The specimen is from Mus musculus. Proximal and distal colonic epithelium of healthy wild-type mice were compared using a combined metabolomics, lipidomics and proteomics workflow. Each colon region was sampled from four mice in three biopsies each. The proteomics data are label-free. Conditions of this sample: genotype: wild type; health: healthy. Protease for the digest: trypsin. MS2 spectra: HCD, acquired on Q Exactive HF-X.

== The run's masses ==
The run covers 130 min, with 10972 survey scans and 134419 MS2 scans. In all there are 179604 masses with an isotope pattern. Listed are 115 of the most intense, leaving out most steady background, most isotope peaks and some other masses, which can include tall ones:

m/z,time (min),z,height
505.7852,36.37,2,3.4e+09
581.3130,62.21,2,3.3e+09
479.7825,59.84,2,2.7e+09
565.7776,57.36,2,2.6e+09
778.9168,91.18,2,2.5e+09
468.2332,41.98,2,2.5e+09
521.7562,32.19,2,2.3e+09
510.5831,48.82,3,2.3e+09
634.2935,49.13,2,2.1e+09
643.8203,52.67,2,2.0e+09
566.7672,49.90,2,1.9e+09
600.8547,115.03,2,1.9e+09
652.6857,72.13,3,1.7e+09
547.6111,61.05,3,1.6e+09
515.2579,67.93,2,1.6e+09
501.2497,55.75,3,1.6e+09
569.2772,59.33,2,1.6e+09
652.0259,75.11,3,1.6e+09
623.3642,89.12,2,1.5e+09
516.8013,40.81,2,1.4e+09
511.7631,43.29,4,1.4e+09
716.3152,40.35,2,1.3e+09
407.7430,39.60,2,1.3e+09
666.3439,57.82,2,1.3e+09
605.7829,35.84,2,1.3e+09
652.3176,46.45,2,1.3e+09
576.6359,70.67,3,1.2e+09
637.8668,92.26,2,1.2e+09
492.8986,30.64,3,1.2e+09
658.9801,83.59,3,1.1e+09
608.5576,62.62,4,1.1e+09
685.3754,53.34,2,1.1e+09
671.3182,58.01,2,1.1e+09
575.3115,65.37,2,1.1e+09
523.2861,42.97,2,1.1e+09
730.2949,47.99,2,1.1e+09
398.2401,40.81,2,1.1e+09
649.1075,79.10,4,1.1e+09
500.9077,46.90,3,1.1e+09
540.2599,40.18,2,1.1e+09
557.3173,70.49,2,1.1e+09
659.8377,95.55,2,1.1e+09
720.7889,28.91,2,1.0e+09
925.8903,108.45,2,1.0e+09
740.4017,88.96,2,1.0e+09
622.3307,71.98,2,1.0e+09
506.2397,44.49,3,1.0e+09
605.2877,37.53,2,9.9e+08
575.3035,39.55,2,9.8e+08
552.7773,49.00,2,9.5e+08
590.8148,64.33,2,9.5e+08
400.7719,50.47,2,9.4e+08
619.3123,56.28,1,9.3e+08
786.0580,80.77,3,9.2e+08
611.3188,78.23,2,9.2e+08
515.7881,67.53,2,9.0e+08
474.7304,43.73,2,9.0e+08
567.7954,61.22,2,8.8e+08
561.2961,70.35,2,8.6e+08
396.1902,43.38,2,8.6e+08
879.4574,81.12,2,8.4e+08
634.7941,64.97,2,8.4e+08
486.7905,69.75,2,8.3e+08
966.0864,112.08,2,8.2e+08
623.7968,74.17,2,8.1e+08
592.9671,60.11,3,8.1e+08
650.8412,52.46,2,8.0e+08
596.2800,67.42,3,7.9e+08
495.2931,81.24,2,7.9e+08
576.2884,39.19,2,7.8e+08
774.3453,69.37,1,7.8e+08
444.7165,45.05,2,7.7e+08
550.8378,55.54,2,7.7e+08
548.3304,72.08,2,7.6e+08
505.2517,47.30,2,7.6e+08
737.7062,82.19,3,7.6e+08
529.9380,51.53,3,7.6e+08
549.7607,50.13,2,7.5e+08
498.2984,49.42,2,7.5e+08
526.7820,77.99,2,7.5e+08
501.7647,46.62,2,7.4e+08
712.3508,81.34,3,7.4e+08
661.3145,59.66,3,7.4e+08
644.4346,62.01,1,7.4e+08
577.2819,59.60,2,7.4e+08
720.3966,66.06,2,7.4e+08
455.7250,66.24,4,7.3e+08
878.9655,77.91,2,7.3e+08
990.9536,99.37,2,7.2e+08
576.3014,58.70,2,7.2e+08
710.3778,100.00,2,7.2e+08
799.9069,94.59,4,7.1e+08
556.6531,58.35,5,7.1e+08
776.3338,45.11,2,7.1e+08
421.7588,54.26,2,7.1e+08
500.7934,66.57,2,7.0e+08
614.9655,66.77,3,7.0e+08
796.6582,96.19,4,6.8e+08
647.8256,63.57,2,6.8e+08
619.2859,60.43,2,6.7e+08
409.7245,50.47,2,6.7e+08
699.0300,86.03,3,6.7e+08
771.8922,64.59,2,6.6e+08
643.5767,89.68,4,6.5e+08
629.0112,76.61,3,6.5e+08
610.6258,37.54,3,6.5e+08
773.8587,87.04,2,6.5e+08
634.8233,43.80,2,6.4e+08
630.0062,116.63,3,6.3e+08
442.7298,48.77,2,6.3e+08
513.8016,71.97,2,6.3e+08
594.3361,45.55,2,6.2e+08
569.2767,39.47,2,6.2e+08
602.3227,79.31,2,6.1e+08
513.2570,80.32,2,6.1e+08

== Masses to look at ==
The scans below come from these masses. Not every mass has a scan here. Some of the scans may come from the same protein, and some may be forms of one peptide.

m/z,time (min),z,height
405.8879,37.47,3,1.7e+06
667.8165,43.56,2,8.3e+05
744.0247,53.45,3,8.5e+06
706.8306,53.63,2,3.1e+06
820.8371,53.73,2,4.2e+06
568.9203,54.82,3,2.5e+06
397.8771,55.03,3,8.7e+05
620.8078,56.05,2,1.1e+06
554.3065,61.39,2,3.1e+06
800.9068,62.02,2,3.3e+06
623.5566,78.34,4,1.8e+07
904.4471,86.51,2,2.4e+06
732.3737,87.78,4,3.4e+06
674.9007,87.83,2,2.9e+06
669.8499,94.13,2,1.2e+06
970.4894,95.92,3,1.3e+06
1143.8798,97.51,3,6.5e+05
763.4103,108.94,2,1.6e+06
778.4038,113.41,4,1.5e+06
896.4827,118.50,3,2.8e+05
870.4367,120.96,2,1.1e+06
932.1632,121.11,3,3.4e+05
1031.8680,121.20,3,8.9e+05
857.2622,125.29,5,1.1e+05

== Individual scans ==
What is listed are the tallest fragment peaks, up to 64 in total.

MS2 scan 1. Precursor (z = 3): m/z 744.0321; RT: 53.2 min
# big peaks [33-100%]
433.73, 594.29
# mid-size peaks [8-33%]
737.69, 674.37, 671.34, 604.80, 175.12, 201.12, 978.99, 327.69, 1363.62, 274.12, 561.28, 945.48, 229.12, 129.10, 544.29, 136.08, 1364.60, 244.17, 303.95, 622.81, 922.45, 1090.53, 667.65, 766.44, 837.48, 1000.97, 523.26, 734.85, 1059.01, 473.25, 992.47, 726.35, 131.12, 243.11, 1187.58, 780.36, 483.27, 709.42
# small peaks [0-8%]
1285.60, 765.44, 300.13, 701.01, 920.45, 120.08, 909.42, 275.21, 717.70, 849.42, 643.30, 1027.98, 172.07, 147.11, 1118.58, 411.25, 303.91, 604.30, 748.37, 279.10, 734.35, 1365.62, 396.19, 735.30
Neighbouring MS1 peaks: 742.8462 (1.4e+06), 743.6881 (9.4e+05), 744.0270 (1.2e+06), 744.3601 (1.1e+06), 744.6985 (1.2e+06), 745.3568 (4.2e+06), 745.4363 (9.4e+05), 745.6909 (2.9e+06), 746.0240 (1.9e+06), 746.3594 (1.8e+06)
Explained peaks: {"y1-H2O": 129.10, "y1": 147.11, "b2": 274.12, "y2": 275.21, "y8++": 473.25, "b10++": 643.30, "y15++": 922.45, "y8": 945.48, "y16++": 978.99, "y17++": 1059.01, "b10": 1285.60}
Top candidate: LC(cam)IVRPC(cam)EQEPEEVTDKK
Reliability: highly likely

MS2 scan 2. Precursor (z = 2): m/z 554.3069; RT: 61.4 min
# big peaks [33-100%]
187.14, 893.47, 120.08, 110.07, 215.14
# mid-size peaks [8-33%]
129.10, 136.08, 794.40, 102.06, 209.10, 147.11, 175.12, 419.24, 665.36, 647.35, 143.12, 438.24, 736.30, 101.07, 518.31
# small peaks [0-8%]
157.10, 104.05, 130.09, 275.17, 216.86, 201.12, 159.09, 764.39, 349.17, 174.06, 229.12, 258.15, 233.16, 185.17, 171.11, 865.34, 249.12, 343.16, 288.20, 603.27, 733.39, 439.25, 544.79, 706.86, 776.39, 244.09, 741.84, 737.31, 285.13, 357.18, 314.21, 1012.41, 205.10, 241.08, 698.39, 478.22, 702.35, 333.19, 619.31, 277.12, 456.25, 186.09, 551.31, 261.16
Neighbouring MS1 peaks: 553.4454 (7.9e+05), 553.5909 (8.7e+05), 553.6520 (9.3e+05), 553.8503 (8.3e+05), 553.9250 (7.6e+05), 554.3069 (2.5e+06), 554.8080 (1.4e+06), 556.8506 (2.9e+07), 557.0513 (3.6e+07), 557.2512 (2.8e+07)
Explained peaks: {"Imm-Q": 101.07, "Imm-E": 102.06, "y1-H2O": 129.10, "y1-NH3": 130.09, "Imm-Y": 136.08, "y1": 147.11, "a2": 187.14, "internal-VE-CO": 201.12, "b2": 215.14, "internal-VE": 229.12, "internal-EN": 244.09, "y2-NH3": 258.15, "y2": 275.17, "b3": 314.21, "y5++": 333.19, "internal-VEN": 343.16, "internal-ENL": 357.18, "y3": 438.24, "internal-LVEN": 456.25, "y4": 551.31, "y5": 665.36, "y6-H2O": 776.39, "y6": 794.40, "y7": 893.47}
Top candidate: TLVENLYQK
Reliability: almost certain

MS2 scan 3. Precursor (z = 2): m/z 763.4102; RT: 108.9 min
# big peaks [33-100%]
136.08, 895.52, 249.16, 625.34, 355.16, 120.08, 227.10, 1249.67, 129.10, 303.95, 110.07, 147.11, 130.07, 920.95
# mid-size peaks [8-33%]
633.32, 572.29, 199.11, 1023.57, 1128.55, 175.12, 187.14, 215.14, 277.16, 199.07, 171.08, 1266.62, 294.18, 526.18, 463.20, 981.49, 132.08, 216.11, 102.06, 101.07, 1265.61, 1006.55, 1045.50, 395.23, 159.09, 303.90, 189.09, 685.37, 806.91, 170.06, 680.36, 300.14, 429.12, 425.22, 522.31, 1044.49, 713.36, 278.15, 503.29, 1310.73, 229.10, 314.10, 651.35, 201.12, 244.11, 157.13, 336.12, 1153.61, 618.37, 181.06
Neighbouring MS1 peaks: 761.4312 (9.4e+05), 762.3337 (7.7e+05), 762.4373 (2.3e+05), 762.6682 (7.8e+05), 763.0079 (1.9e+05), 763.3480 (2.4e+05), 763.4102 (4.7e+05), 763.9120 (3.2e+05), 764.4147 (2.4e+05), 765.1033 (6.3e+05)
Explained peaks: {"Imm-Q": 101.07, "Imm-E": 102.06, "Imm-F": 120.08, "y1-H2O": 129.10, "Imm-Y": 136.08, "y1": 147.11, "a2": 249.16, "b2": 277.16, "y2": 278.15, "internal-PEQ": 355.16, "y3": 425.22, "y4": 572.29, "internal-PIIFF": 618.37, "y10++": 625.34, "y5": 685.37, "y7": 895.52, "y8-NH3": 1006.55, "y8": 1023.57, "y10": 1249.67}
Top candidate: IYPEQPIIFFMK
Reliability: almost certain

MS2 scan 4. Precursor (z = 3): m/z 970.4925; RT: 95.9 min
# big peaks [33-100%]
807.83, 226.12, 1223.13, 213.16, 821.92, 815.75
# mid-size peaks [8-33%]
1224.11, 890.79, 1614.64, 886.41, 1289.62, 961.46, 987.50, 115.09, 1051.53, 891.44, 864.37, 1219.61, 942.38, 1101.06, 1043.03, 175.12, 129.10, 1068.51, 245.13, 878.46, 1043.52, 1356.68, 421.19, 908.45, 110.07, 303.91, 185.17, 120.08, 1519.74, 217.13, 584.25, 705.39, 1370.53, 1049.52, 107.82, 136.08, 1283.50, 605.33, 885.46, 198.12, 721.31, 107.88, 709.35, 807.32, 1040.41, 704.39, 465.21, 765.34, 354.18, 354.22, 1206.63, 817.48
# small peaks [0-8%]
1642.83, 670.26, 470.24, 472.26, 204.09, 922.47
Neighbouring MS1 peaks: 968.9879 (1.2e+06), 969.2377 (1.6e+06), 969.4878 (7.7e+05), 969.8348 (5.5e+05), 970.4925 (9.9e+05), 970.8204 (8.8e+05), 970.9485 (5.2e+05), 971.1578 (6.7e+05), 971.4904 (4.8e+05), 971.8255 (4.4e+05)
Explained peaks: {"Imm-H": 110.07, "Imm-F": 120.08, "y1": 175.12, "internal-QPQ": 354.18, "internal-PQK": 354.22, "b4": 465.21, "internal-PQPF": 470.24, "internal-QPFV": 472.26, "y12++": 709.35, "y14++": 821.92, "y15++": 878.46, "y23+++": 890.79, "y8": 908.45, "y17++": 987.50, "y18-NH3++": 1043.03, "y18++": 1051.53, "y19++": 1101.06, "y21++": 1223.13, "y11": 1289.62, "y14": 1642.83}
Top candidate: (pyro)-QQPQPFVQSMLPQKPHFGAVEETFR
Reliability: highly likely

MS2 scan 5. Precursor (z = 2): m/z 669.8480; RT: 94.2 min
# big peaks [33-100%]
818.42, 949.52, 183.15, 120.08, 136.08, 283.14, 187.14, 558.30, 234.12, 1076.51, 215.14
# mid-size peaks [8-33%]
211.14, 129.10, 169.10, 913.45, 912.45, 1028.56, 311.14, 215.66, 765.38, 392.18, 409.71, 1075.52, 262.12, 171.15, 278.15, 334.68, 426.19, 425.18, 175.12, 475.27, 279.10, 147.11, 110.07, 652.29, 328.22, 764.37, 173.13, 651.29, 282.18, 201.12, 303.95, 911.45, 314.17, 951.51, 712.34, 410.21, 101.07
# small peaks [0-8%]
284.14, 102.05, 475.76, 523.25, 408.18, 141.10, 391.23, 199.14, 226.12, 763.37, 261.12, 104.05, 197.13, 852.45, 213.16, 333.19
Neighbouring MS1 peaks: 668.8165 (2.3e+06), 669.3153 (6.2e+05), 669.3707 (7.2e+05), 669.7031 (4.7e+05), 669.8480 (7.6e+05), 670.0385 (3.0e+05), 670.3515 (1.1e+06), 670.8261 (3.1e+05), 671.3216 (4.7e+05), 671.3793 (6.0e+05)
Explained peaks: {"Imm-Q": 101.07, "Imm-F": 120.08, "y1-H2O": 129.10, "Imm-Y": 136.08, "y1": 147.11, "a2": 283.14, "b2": 311.14, "y6++": 409.71, "y4": 558.30, "y6": 818.42, "y8": 1028.56}
Top candidate: FYPIPYPQWK
Reliability: almost certain

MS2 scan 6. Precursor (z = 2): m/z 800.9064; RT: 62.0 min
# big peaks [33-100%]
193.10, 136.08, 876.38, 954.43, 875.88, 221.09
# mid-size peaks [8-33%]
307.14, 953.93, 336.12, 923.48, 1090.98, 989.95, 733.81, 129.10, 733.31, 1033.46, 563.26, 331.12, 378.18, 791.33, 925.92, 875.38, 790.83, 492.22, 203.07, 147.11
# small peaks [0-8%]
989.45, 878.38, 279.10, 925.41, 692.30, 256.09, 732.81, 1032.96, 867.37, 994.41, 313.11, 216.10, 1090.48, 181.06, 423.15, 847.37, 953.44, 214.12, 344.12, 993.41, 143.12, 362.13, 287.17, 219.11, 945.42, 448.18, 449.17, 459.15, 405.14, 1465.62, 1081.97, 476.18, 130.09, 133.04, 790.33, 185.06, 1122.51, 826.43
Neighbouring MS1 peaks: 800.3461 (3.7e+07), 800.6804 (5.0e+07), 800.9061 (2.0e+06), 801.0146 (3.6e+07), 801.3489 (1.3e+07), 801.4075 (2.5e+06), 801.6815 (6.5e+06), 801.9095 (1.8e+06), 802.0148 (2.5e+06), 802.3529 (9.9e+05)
Explained peaks: {"y1-H2O": 129.10, "y1-NH3": 130.09, "Imm-C(cam)": 133.04, "Imm-Y": 136.08, "y1": 147.11, "y8": 826.43, "y9": 923.48}
Top candidate: LLQC(cam)YPPPEDAAVK
Reliability: about even
Probable second peptide in the scan: GYDSAGVGLDGGNDKDWEANAC(cam)K (3+, m/z 800.35): b2 221.09, y2 307.14, b3 336.12, y3 378.18, b4 423.15, y4 492.22, y5 563.26, y6 692.30, y7 878.38, y8 993.41

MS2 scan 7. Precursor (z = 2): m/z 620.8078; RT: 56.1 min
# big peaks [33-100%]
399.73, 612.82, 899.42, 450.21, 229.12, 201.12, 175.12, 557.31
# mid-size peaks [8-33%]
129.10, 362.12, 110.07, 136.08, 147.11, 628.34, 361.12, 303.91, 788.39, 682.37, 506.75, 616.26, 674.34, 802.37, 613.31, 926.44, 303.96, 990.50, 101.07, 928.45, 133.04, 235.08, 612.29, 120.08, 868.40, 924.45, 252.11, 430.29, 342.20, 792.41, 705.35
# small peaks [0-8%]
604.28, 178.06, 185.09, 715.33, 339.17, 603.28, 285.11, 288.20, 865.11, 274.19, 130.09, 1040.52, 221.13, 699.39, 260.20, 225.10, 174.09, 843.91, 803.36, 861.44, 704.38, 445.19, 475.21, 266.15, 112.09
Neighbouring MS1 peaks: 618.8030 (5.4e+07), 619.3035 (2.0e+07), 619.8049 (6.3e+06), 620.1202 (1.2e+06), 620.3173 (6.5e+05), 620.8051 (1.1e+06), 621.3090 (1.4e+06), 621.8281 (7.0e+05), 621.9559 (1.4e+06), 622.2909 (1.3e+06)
Explained peaks: {"Imm-H": 110.07, "Imm-R-NH3": 112.09, "Imm-C(cam)": 133.04, "y1": 175.12, "a2": 201.12, "b2": 229.12, "b3": 342.20, "y8++": 450.21, "y9++": 506.75, "precursor-NH3++": 612.29, "y5": 616.26, "y6": 715.33, "y8": 899.42}
Top candidate: DILPSVC(cam)GHSR
Reliability: almost certain

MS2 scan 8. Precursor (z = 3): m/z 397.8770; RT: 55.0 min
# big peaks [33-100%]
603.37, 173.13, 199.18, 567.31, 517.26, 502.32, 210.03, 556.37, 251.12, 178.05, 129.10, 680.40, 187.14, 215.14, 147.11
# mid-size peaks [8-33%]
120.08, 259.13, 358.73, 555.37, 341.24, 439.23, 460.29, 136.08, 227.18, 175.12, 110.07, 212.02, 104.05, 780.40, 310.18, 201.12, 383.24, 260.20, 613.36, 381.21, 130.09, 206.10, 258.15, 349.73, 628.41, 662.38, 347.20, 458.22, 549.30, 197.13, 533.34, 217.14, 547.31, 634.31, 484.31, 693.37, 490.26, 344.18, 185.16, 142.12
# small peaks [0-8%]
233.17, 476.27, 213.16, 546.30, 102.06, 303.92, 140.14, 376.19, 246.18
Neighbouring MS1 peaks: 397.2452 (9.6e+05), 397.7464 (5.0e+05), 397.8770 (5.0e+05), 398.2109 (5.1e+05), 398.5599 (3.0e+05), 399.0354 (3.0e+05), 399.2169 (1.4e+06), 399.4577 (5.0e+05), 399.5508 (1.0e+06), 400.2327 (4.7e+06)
Explained peaks: {"Imm-H": 110.07, "Imm-F": 120.08, "y1-H2O": 129.10, "y1-NH3": 130.09, "Imm-Y": 136.08, "y1": 147.11, "a2": 173.13, "b2": 201.12, "y2": 246.18, "y3": 383.24, "y7++": 439.23, "y4": 546.30, "y5": 693.37, "y6": 780.40}
Top candidate: SLNPSFYHVK
Reliability: almost certain

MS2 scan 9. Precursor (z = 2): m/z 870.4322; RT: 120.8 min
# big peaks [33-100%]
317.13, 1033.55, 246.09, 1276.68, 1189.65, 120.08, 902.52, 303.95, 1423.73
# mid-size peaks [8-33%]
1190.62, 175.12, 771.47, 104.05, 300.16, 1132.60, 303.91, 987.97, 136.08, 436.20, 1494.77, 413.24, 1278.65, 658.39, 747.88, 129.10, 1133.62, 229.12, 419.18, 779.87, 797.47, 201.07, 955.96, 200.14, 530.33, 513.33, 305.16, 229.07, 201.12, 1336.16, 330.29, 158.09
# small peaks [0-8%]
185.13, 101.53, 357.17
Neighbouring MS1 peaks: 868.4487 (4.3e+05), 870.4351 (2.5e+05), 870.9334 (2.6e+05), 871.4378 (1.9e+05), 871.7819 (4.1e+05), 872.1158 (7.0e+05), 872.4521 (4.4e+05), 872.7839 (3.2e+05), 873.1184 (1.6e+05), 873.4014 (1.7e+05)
Explained peaks: {"Imm-M": 104.05, "Imm-F": 120.08, "y1-NH3": 158.09, "y1": 175.12, "b2-NH3": 229.07, "b2": 246.09, "b3": 317.13, "internal-GVMM": 419.18, "y4": 530.33, "y5": 658.39, "y6": 771.47, "y7": 902.52, "y8": 1033.55, "y9": 1132.60, "y10": 1189.65, "y11": 1276.68, "y12": 1423.73, "y13": 1494.77}
Top candidate: MNAFSGVMMLQLLER
Reliability: highly likely

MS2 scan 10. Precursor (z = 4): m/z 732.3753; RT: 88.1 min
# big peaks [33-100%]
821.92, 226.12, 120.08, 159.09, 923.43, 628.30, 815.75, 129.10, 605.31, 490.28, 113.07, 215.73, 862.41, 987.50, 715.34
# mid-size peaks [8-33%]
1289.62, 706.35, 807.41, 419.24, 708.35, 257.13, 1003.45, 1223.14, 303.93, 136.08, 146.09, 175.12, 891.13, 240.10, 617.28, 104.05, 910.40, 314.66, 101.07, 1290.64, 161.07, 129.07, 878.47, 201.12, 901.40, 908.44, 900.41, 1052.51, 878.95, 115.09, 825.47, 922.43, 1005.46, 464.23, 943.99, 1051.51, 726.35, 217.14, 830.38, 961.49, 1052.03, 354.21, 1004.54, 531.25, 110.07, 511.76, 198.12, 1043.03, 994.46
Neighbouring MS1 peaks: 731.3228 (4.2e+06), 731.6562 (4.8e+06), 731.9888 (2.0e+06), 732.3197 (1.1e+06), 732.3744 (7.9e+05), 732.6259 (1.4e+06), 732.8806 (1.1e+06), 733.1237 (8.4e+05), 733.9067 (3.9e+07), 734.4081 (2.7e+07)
Against scan 4, the neutral mass is about 17.02 Da heavier. Recurring here: that scan's y1, y8, y11, y14++, y15++, y17++, y18++ and y21++.
Explained peaks: {"a1": 101.07, "Imm-M": 104.05, "Imm-H": 110.07, "Imm-F": 120.08, "y1": 175.12, "b2-NH3": 240.10, "b2": 257.13, "internal-PQK": 354.21, "b4-H2O": 464.23, "b6-H2O": 708.35, "b6": 726.35, "b7-H2O": 807.41, "y21+++": 815.75, "y14++": 821.92, "y15++": 878.47, "y8": 908.44, "y16++": 943.99, "y17++": 987.50, "y18-NH3++": 1043.03, "y18++": 1051.51, "y21++": 1223.14, "y11": 1289.62}
Top candidate: QQPQPFVQSMLPQKPHFGAVEETFR
Reliability: highly likely
Probable second peptide in the scan: GMWEEKFMTEDTTDAPFR (3+, m/z 730.99): y3 419.24, y4 490.28, y5 605.31, y6 706.35, y8 922.43

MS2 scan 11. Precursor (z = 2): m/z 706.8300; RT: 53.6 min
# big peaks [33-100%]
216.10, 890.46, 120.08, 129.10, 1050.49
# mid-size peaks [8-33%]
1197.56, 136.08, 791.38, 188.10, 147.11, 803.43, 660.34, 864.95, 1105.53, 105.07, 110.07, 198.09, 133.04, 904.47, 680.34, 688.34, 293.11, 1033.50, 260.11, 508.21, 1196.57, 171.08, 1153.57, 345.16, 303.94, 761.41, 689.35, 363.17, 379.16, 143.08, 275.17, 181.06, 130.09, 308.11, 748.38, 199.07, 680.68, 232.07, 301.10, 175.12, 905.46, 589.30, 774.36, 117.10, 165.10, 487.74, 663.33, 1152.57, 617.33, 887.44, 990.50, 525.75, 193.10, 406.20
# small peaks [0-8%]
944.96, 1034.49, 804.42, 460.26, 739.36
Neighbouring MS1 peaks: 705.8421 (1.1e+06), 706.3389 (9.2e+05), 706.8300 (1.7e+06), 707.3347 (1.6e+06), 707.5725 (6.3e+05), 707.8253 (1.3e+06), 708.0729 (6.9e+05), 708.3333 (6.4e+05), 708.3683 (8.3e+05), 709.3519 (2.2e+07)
Explained peaks: {"Imm-F": 120.08, "y1-H2O": 129.10, "y1-NH3": 130.09, "Imm-C(cam)": 133.04, "y1": 147.11, "a2": 188.10, "b2-H2O": 198.09, "b2-NH3": 199.07, "b2": 216.10, "b3-H2O": 345.16, "b3": 363.17, "y10++": 525.75, "y8": 803.43, "y9": 890.46, "y10": 1050.49, "y11": 1197.56}
Top candidate: NTFC(cam)SGSDLNAVK
Reliability: highly likely

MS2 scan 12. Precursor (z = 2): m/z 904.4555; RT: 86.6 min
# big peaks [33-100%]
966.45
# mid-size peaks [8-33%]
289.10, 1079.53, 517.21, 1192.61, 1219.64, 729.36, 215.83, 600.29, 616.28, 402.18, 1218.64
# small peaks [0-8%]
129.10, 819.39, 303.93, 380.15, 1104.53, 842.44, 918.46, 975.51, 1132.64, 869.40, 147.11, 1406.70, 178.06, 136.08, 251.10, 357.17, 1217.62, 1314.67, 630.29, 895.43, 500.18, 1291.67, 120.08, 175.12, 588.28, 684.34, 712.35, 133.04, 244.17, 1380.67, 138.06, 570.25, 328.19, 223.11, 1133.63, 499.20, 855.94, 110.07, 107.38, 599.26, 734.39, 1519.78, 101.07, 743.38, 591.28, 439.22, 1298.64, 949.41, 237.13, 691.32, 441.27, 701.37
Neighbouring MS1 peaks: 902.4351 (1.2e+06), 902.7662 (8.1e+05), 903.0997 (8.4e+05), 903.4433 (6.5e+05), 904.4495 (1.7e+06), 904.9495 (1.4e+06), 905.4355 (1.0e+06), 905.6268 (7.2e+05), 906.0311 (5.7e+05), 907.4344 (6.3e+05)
Explained peaks: {"Imm-Q": 101.07, "a1": 133.04, "y1": 175.12, "b2": 289.10, "internal-LDV": 328.19, "internal-QLD": 357.17, "b3": 402.18, "internal-LDVL": 441.27, "b4-H2O": 499.20, "b4-NH3": 500.18, "b4": 517.21, "a5": 588.28, "b5-NH3": 599.26, "y5": 600.29, "b5": 616.28, "b6": 729.36, "b7": 842.44, "y8": 869.40, "y9-NH3": 949.41, "y9": 966.45, "y10": 1079.53, "y11": 1192.61, "y12": 1291.67, "y13": 1406.70, "y14": 1519.78}
Top candidate: C(cam)QLDVLLPGPDC(cam)PAPR
Reliability: highly likely

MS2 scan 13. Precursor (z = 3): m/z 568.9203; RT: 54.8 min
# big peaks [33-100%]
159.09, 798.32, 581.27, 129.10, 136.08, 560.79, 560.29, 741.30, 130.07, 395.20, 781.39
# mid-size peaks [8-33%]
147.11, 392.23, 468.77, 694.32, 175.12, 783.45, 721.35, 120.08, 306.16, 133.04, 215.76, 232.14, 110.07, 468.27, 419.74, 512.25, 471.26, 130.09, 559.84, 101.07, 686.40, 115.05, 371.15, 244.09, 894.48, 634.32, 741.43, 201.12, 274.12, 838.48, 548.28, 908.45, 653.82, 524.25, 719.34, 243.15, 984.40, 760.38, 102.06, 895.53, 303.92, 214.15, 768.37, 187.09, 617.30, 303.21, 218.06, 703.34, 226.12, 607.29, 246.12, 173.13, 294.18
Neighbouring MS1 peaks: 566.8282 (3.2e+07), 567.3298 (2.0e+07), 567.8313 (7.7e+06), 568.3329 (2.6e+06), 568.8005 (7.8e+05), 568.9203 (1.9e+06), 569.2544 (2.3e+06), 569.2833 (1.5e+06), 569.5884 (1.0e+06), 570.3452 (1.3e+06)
Explained peaks: {"Imm-E": 102.06, "Imm-C(cam)": 133.04, "Imm-Y": 136.08, "Imm-W": 159.09, "y1": 175.12, "internal-GC(cam)": 218.06, "b2-NH3": 226.12, "y2": 232.14, "b2": 243.15, "internal-SW-CO": 246.12, "internal-SW": 274.12, "y6++": 371.15, "y3": 395.20, "b4": 471.26, "y4": 524.25, "y5": 581.27, "b5-NH3": 617.30, "b5": 634.32, "b6-H2O": 703.34, "b6": 721.35, "y6": 741.30, "y7": 798.32, "y8": 984.40}
Top candidate: NKEVYSWGC(cam)GEYGR
Reliability: almost certain

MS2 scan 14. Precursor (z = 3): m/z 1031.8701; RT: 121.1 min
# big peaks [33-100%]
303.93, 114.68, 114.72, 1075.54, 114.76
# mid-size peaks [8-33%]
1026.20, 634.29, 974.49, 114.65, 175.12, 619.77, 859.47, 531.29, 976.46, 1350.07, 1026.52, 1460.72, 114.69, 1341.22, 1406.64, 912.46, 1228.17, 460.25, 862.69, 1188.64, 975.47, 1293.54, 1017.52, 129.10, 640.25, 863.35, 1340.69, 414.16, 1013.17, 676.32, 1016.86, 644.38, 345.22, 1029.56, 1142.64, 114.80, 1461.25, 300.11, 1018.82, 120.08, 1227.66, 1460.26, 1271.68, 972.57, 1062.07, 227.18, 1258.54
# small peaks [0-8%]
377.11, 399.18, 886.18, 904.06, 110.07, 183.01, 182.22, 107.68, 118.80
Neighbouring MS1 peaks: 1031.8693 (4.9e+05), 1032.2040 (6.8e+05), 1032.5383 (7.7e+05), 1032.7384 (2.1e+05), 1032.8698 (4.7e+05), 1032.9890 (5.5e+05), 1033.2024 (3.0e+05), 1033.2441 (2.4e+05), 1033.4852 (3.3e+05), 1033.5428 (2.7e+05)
Explained peaks: {"y1": 175.12, "b2": 300.11, "b3": 414.16, "b10++": 634.29, "b5": 640.25, "b16++": 976.46, "precursor-NH3+++": 1026.20, "y10": 1029.56, "y11": 1142.64, "y22++": 1227.66, "y12": 1271.68, "y24++": 1340.69, "b26++": 1460.26}
Top candidate: C(pyrocam)RNPEWGLRDTVLLEELGQASGLVLER
Reliability: about even

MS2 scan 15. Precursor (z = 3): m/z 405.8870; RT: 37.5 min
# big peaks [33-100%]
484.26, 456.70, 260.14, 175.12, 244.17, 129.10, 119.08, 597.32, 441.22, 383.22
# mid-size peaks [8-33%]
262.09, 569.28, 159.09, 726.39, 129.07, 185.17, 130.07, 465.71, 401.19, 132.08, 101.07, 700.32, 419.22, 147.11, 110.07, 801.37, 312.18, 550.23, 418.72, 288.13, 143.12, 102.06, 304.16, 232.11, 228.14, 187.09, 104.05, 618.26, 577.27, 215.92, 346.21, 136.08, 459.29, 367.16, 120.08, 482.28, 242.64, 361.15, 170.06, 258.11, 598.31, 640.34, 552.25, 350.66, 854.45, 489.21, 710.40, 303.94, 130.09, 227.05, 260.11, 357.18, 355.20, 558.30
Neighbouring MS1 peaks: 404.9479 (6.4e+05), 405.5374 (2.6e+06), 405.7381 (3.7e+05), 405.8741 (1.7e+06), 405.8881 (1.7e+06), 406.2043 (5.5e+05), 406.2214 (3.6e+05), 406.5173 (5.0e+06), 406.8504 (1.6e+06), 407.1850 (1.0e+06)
Explained peaks: {"Imm-Q": 101.07, "y1-H2O": 129.10, "y1-NH3": 130.09, "y1": 147.11, "Imm-W": 159.09, "y2": 244.17, "y3-NH3": 355.20, "y4": 558.30, "b7-H2O": 640.34}
Top candidate: KLTGGSNWQPK
Reliability: highly likely
Probable second peptide in the scan: TWETMQHER (3+, m/z 406.52): y1 175.12, b2 288.13, y2 304.16, y3 441.22, y4 569.28, y5 700.32, y6 801.37

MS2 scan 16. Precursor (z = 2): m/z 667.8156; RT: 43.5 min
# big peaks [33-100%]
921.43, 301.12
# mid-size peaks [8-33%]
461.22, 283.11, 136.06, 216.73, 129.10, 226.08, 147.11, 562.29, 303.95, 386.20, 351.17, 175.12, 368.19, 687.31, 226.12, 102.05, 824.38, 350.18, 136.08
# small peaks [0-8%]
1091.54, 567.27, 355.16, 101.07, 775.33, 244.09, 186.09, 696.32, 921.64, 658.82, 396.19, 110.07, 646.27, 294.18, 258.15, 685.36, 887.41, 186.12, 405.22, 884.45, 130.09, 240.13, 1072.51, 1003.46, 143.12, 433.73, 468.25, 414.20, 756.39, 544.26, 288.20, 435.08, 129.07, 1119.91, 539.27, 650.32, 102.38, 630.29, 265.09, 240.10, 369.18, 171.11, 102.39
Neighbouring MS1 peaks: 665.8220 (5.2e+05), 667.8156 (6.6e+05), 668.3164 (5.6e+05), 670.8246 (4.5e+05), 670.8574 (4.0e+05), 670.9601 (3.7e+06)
Explained peaks: {"Imm-Q": 101.07, "a1": 102.05, "y1-H2O": 129.10, "y1-NH3": 130.09, "Imm-Y": 136.08, "internal-GL-CO": 143.12, "y1": 147.11, "internal-GL": 171.11, "b2-H2O": 226.08, "internal-PQ": 226.12, "b2": 244.09, "y2-H2O": 258.15, "b3-H2O": 283.11, "b3": 301.12, "internal-PQE": 355.16, "y3-H2O": 386.20, "b4-H2O": 396.19, "b4": 414.20, "y7++": 461.22, "internal-LPQE": 468.25, "y4": 567.27, "y5": 696.32, "internal-PQEYQE": 775.33, "y6": 824.38, "y7": 921.43, "y9": 1091.54}
Top candidate: ENGLPQEYQEK
Reliability: almost certain

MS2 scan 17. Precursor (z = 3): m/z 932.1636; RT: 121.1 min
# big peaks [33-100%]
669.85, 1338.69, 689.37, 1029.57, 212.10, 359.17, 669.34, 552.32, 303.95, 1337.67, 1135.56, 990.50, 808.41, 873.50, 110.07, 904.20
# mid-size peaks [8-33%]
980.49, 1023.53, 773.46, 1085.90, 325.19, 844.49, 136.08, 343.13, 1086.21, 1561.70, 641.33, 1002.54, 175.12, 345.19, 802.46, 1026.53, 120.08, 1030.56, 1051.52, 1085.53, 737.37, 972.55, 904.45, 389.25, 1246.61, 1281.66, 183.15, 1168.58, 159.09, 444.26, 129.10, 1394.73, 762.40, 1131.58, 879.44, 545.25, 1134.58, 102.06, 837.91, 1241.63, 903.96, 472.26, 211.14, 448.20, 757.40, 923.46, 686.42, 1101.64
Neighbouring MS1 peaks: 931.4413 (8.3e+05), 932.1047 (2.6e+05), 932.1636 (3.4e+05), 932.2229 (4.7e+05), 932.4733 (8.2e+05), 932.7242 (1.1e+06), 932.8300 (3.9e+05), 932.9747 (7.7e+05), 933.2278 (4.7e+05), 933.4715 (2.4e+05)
Explained peaks: {"Imm-E": 102.06, "Imm-W": 159.09, "y1": 175.12, "b2": 212.10, "b11++": 641.33, "y6": 686.42, "b13++": 762.40, "y7": 773.46, "y8": 844.49, "y9": 972.55, "y10": 1029.57, "b21-NH3++": 1131.58, "b10": 1168.58, "b11": 1281.66, "b12": 1394.73}
Top candidate: NPEWGLRDTVLLEELGQASGLVLER
Reliability: highly likely
Probable second peptide in the scan: IPNFWVTTFVNHPQVSALLGEEDEEALHYLTR (4+, m/z 932.22): b2 211.14, b3 325.19, y3 389.25, b4 472.26, y4 552.32, y5 689.37, b6 757.40, y6 802.46, y7 873.50, y8 1002.54, y10 1246.61

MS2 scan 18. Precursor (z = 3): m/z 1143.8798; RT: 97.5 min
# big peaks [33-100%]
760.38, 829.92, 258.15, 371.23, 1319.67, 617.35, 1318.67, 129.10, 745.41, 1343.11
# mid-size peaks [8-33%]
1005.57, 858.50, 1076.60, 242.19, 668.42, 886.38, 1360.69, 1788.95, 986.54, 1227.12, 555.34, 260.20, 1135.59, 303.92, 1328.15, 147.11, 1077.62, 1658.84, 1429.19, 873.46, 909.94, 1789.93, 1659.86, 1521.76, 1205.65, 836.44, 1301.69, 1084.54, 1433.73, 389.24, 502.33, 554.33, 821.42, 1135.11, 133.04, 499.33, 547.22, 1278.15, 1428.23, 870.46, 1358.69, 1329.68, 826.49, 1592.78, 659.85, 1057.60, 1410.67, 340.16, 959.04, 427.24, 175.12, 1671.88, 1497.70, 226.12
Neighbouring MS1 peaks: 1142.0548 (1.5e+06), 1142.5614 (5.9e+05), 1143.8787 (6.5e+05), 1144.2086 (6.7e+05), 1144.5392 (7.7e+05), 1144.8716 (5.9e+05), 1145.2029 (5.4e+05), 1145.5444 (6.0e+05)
Explained peaks: {"y1-H2O": 129.10, "Imm-C(cam)": 133.04, "y1": 147.11, "internal-PQ": 226.12, "y2-H2O": 242.19, "y2": 260.20, "internal-PQN": 340.16, "y3-H2O": 371.23, "y3": 389.24, "internal-PVMV": 427.24, "y4": 502.33, "b5": 555.34, "y5": 617.35, "b6": 668.42, "y6": 745.41, "y14-NH3++": 821.42, "b8": 826.49, "y14++": 829.92, "y7": 858.50, "b15++": 886.38, "y15++": 909.94, "y8": 1005.57, "y9": 1076.60, "y10": 1205.65, "y11-H2O": 1301.69, "y11": 1319.67, "b23++": 1343.11, "b12": 1410.67, "y12": 1433.73, "b13": 1497.70, "y14": 1658.84}
Top candidate: KPVMVIGTC(cam)TC(cam)YSNC(cam)PQNNEAFLQDLELK
Reliability: highly likely

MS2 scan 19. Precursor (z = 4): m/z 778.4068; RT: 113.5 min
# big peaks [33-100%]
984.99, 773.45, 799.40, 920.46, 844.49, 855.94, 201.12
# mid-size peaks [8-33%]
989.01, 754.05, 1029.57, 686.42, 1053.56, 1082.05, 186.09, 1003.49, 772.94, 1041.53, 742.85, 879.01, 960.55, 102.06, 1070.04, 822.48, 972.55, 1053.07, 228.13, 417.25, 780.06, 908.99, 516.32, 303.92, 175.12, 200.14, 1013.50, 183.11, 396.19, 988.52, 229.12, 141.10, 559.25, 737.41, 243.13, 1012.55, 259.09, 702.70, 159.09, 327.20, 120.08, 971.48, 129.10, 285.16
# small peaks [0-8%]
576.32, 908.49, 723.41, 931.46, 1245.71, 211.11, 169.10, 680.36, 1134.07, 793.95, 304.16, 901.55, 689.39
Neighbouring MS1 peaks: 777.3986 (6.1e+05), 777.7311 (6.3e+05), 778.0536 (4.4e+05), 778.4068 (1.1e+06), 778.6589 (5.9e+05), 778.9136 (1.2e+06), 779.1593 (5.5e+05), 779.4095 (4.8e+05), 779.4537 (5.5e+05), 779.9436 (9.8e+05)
Against scan 17, this peptide measures about 316.13 Da heavier. Recurring here: scan 17's y1, y6, y7, y8, y9 and y10. Shifted by that mass, divided by the ion's charge: that scan's b11++ to 799.40 (b13++ here), b13++ to 920.46 (b15++ here).
Explained peaks: {"Imm-E": 102.06, "Imm-W": 159.09, "y1": 175.12, "internal-TV-H2O": 183.11, "internal-GQ": 186.09, "internal-TV": 201.12, "internal-LE": 243.13, "internal-EE": 259.09, "y2": 304.16, "y3": 417.25, "y4": 516.32, "y6": 686.42, "b12++": 742.85, "y7": 773.45, "b20+++": 780.06, "b13++": 799.40, "y8": 844.49, "b14++": 855.94, "b15++": 920.46, "y9": 972.55, "b16++": 984.99, "y10-NH3": 1012.55, "y10": 1029.57, "b17++": 1041.53, "b18++": 1070.04, "b19++": 1134.07}
Top candidate: C(cam)RNPEWGLRDTVLLEELGQASGLVLER
Reliability: almost certain

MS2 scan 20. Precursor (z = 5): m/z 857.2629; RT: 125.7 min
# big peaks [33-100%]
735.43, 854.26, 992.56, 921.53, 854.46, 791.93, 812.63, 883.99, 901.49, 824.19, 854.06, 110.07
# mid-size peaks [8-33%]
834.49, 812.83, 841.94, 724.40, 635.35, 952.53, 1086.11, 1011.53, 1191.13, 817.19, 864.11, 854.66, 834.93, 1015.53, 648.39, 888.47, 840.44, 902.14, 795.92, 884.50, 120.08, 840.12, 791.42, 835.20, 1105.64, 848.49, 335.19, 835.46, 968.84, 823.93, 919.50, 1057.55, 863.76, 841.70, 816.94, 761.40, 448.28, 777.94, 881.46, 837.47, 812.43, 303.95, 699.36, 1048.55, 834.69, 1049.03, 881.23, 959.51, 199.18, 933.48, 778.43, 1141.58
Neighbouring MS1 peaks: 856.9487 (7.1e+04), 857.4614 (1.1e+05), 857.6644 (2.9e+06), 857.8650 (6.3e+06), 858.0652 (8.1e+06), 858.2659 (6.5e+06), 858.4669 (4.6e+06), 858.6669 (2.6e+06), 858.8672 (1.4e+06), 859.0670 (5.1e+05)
Explained peaks: -
Top candidate: unassigned
Part of the spectrum fits: LLSHC(cam)LLVTLASHHPADFTPAVHASLDKFLASVSTVLTSK (5+, m/z 857.66): y3 335.19, y4 448.28, y6 648.39, y7 735.43, b7 837.47, y9 921.53, y10 992.56, y11 1105.64

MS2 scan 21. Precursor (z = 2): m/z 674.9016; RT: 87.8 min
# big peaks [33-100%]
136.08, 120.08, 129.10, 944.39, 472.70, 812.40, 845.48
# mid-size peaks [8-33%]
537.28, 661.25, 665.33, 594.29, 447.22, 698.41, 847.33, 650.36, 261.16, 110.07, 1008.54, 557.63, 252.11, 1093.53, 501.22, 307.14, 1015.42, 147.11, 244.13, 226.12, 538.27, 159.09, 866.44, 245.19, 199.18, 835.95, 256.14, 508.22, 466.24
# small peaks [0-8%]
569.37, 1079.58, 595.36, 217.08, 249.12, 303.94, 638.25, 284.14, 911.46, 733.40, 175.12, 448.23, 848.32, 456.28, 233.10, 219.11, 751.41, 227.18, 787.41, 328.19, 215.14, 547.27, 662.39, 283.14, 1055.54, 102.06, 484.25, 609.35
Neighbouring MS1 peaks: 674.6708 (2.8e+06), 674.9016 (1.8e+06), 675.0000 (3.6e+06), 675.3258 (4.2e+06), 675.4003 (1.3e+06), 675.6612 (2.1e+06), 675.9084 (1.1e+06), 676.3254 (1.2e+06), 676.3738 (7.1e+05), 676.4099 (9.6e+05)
Explained peaks: -
Top candidate: unknown
Part of the spectrum fits: KDVLIEFYAPWC(cam)GHC(cam)K (3+, m/z 674.99): y1 147.11, b2 244.13, y2 307.14, b4 456.28, y4 501.22, b5 569.37, y5 661.25, b6 698.41, b7 845.48, y6 847.33, y7 944.39, b8 1008.54, y8 1015.42, b9 1079.58

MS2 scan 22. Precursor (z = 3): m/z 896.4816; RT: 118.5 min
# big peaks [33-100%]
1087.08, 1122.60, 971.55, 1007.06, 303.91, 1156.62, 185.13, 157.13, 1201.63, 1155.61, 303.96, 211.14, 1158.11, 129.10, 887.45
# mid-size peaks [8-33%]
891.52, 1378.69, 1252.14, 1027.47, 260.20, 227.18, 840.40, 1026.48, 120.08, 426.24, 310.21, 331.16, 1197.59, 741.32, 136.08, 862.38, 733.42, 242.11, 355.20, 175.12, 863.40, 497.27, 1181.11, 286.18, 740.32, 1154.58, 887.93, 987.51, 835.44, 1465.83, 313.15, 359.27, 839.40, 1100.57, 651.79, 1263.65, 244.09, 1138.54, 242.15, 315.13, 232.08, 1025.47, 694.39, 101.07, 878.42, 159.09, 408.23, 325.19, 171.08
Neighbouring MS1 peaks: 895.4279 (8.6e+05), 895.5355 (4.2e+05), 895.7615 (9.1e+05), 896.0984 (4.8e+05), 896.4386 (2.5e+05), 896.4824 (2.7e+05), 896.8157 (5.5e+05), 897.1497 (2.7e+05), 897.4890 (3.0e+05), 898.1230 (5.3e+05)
Explained peaks: {"Imm-Q": 101.07, "y1-H2O": 129.10, "a2": 157.13, "b2": 185.13, "y2": 260.20, "b3": 286.18, "internal-TSAA": 331.16, "b4-H2O": 355.20, "y3": 359.27, "b5-H2O": 426.24, "b6-H2O": 497.27, "y16++": 891.52, "y17++": 971.55, "y18++": 1007.06, "y19++": 1087.08, "y20++": 1122.60, "y21++": 1158.11, "y22++": 1201.63, "y23++": 1252.14}
Top candidate: ALTSAAC(cam)AC(cam)SALQVEVDRLQALVLK
Reliability: highly likely

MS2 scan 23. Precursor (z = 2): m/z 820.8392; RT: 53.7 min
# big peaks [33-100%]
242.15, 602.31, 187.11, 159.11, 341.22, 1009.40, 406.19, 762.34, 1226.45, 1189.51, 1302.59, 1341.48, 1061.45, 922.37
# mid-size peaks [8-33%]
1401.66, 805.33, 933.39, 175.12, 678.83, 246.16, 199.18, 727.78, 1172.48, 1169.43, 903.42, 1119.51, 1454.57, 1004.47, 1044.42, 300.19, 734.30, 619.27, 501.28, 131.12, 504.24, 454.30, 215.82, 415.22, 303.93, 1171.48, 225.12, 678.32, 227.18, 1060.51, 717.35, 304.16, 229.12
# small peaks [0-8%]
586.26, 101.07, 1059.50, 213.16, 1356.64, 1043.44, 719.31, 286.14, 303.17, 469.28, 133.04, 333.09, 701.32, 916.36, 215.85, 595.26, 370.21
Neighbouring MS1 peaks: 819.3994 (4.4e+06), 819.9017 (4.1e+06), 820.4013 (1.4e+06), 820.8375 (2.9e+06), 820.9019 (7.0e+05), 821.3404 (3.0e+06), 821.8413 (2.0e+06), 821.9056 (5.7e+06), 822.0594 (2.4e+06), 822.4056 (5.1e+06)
Explained peaks: {"Imm-C(cam)": 133.04, "a2": 159.11, "y1": 175.12, "b2": 187.11, "internal-VL": 213.16, "internal-LD": 229.12, "y2": 246.16, "internal-LDG": 286.14, "b3": 300.19, "internal-DGC(cam)": 333.09, "y3": 406.19, "b4": 415.22, "y5": 602.31, "b7": 719.31, "y12++": 727.78, "y6": 762.34, "y7": 922.37, "y8": 1009.40, "y9": 1169.43, "y10": 1226.45, "y11": 1341.48, "y12": 1454.57}
Top candidate: SVLDGC(cam)SC(cam)C(cam)PVC(cam)AR
Reliability: almost certain

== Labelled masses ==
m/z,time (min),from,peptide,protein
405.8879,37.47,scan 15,KLTGGSNWQPK,Picalm
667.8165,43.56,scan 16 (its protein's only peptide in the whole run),ENGLPQEYQEK,Ggct (rests on one peptide)
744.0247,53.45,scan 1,LC(cam)IVRPC(cam)EQEPEEVTDKK,Ccn3
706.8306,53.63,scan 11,NTFC(cam)SGSDLNAVK,Echdc1
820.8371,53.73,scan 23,SVLDGC(cam)SC(cam)C(cam)PVC(cam)AR,Ccn3
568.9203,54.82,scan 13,NKEVYSWGC(cam)GEYGR,Nek9
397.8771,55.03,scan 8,SLNPSFYHVK,Prss30
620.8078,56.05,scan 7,DILPSVC(cam)GHSR,Prss30
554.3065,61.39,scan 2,TLVENLYQK,A4gnt
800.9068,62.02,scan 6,LLQC(cam)YPPPEDAAVK (uncertain),"Ap2a1, if the peptide is right"
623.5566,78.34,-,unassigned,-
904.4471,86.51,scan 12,C(cam)QLDVLLPGPDC(cam)PAPR,Ccn3
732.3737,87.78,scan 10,QQPQPFVQSMLPQKPHFGAVEETFR,Hsdl2
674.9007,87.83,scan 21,unassigned,-
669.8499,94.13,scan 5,FYPIPYPQWK,A4gnt
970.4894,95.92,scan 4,(pyro)-QQPQPFVQSMLPQKPHFGAVEETFR,Hsdl2
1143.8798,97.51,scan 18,KPVMVIGTC(cam)TC(cam)YSNC(cam)PQNNEAFLQDLELK,Ccn3
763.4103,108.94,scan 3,IYPEQPIIFFMK,A4gnt
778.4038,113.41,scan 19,C(cam)RNPEWGLRDTVLLEELGQASGLVLER,Mettl26
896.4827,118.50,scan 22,ALTSAAC(cam)AC(cam)SALQVEVDRLQALVLK,Nek9
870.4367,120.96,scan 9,MNAFSGVMMLQLLER,Echdc1
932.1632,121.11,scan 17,NPEWGLRDTVLLEELGQASGLVLER,Mettl26
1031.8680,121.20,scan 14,C(pyrocam)RNPEWGLRDTVLLEELGQASGLVLER (only a guess),"Mettl26, if the peptide is right"
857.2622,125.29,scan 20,unassigned,-

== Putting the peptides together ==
- Scans 1, 12, 18 and 23: 4 peptides of CCN family member 3 (Ccn3, Q64299). These scans cover residues 50-63, 138-153, 240-257 and 320-348 of its 354 residues.
- Scans 2, 3 and 5: 3 peptides of Alpha-1,4-N-acetylglucosaminyltransferase (A4gnt, Q14BT6). These scans cover residues 78-89, 261-270 and 307-315 of its 341 residues.
- Scans 7 and 8: 2 peptides of Serine protease 30 (Prss30, Q9QYZ9). These scans cover residues 22-32 and 83-92 of its 310 residues.
- Scans 9 and 11: 2 peptides of Ethylmalonyl-CoA decarboxylase (Echdc1, Q9D9V3). These scans cover residues 90-104 and 124-136 of its 322 residues.
- Scans 13 and 22: 2 peptides of Serine/threonine-protein kinase Nek9 (Nek9, Q8K1R7). These scans cover residues 498-511 and 889-913 of its 984 residues.
- Scans 17 and 19: 2 peptides of Methyltransferase-like 26 (Mettl26, Q9DCS2). These scans cover residues 162-188 of its 204 residues. Scan 14 may belong here too.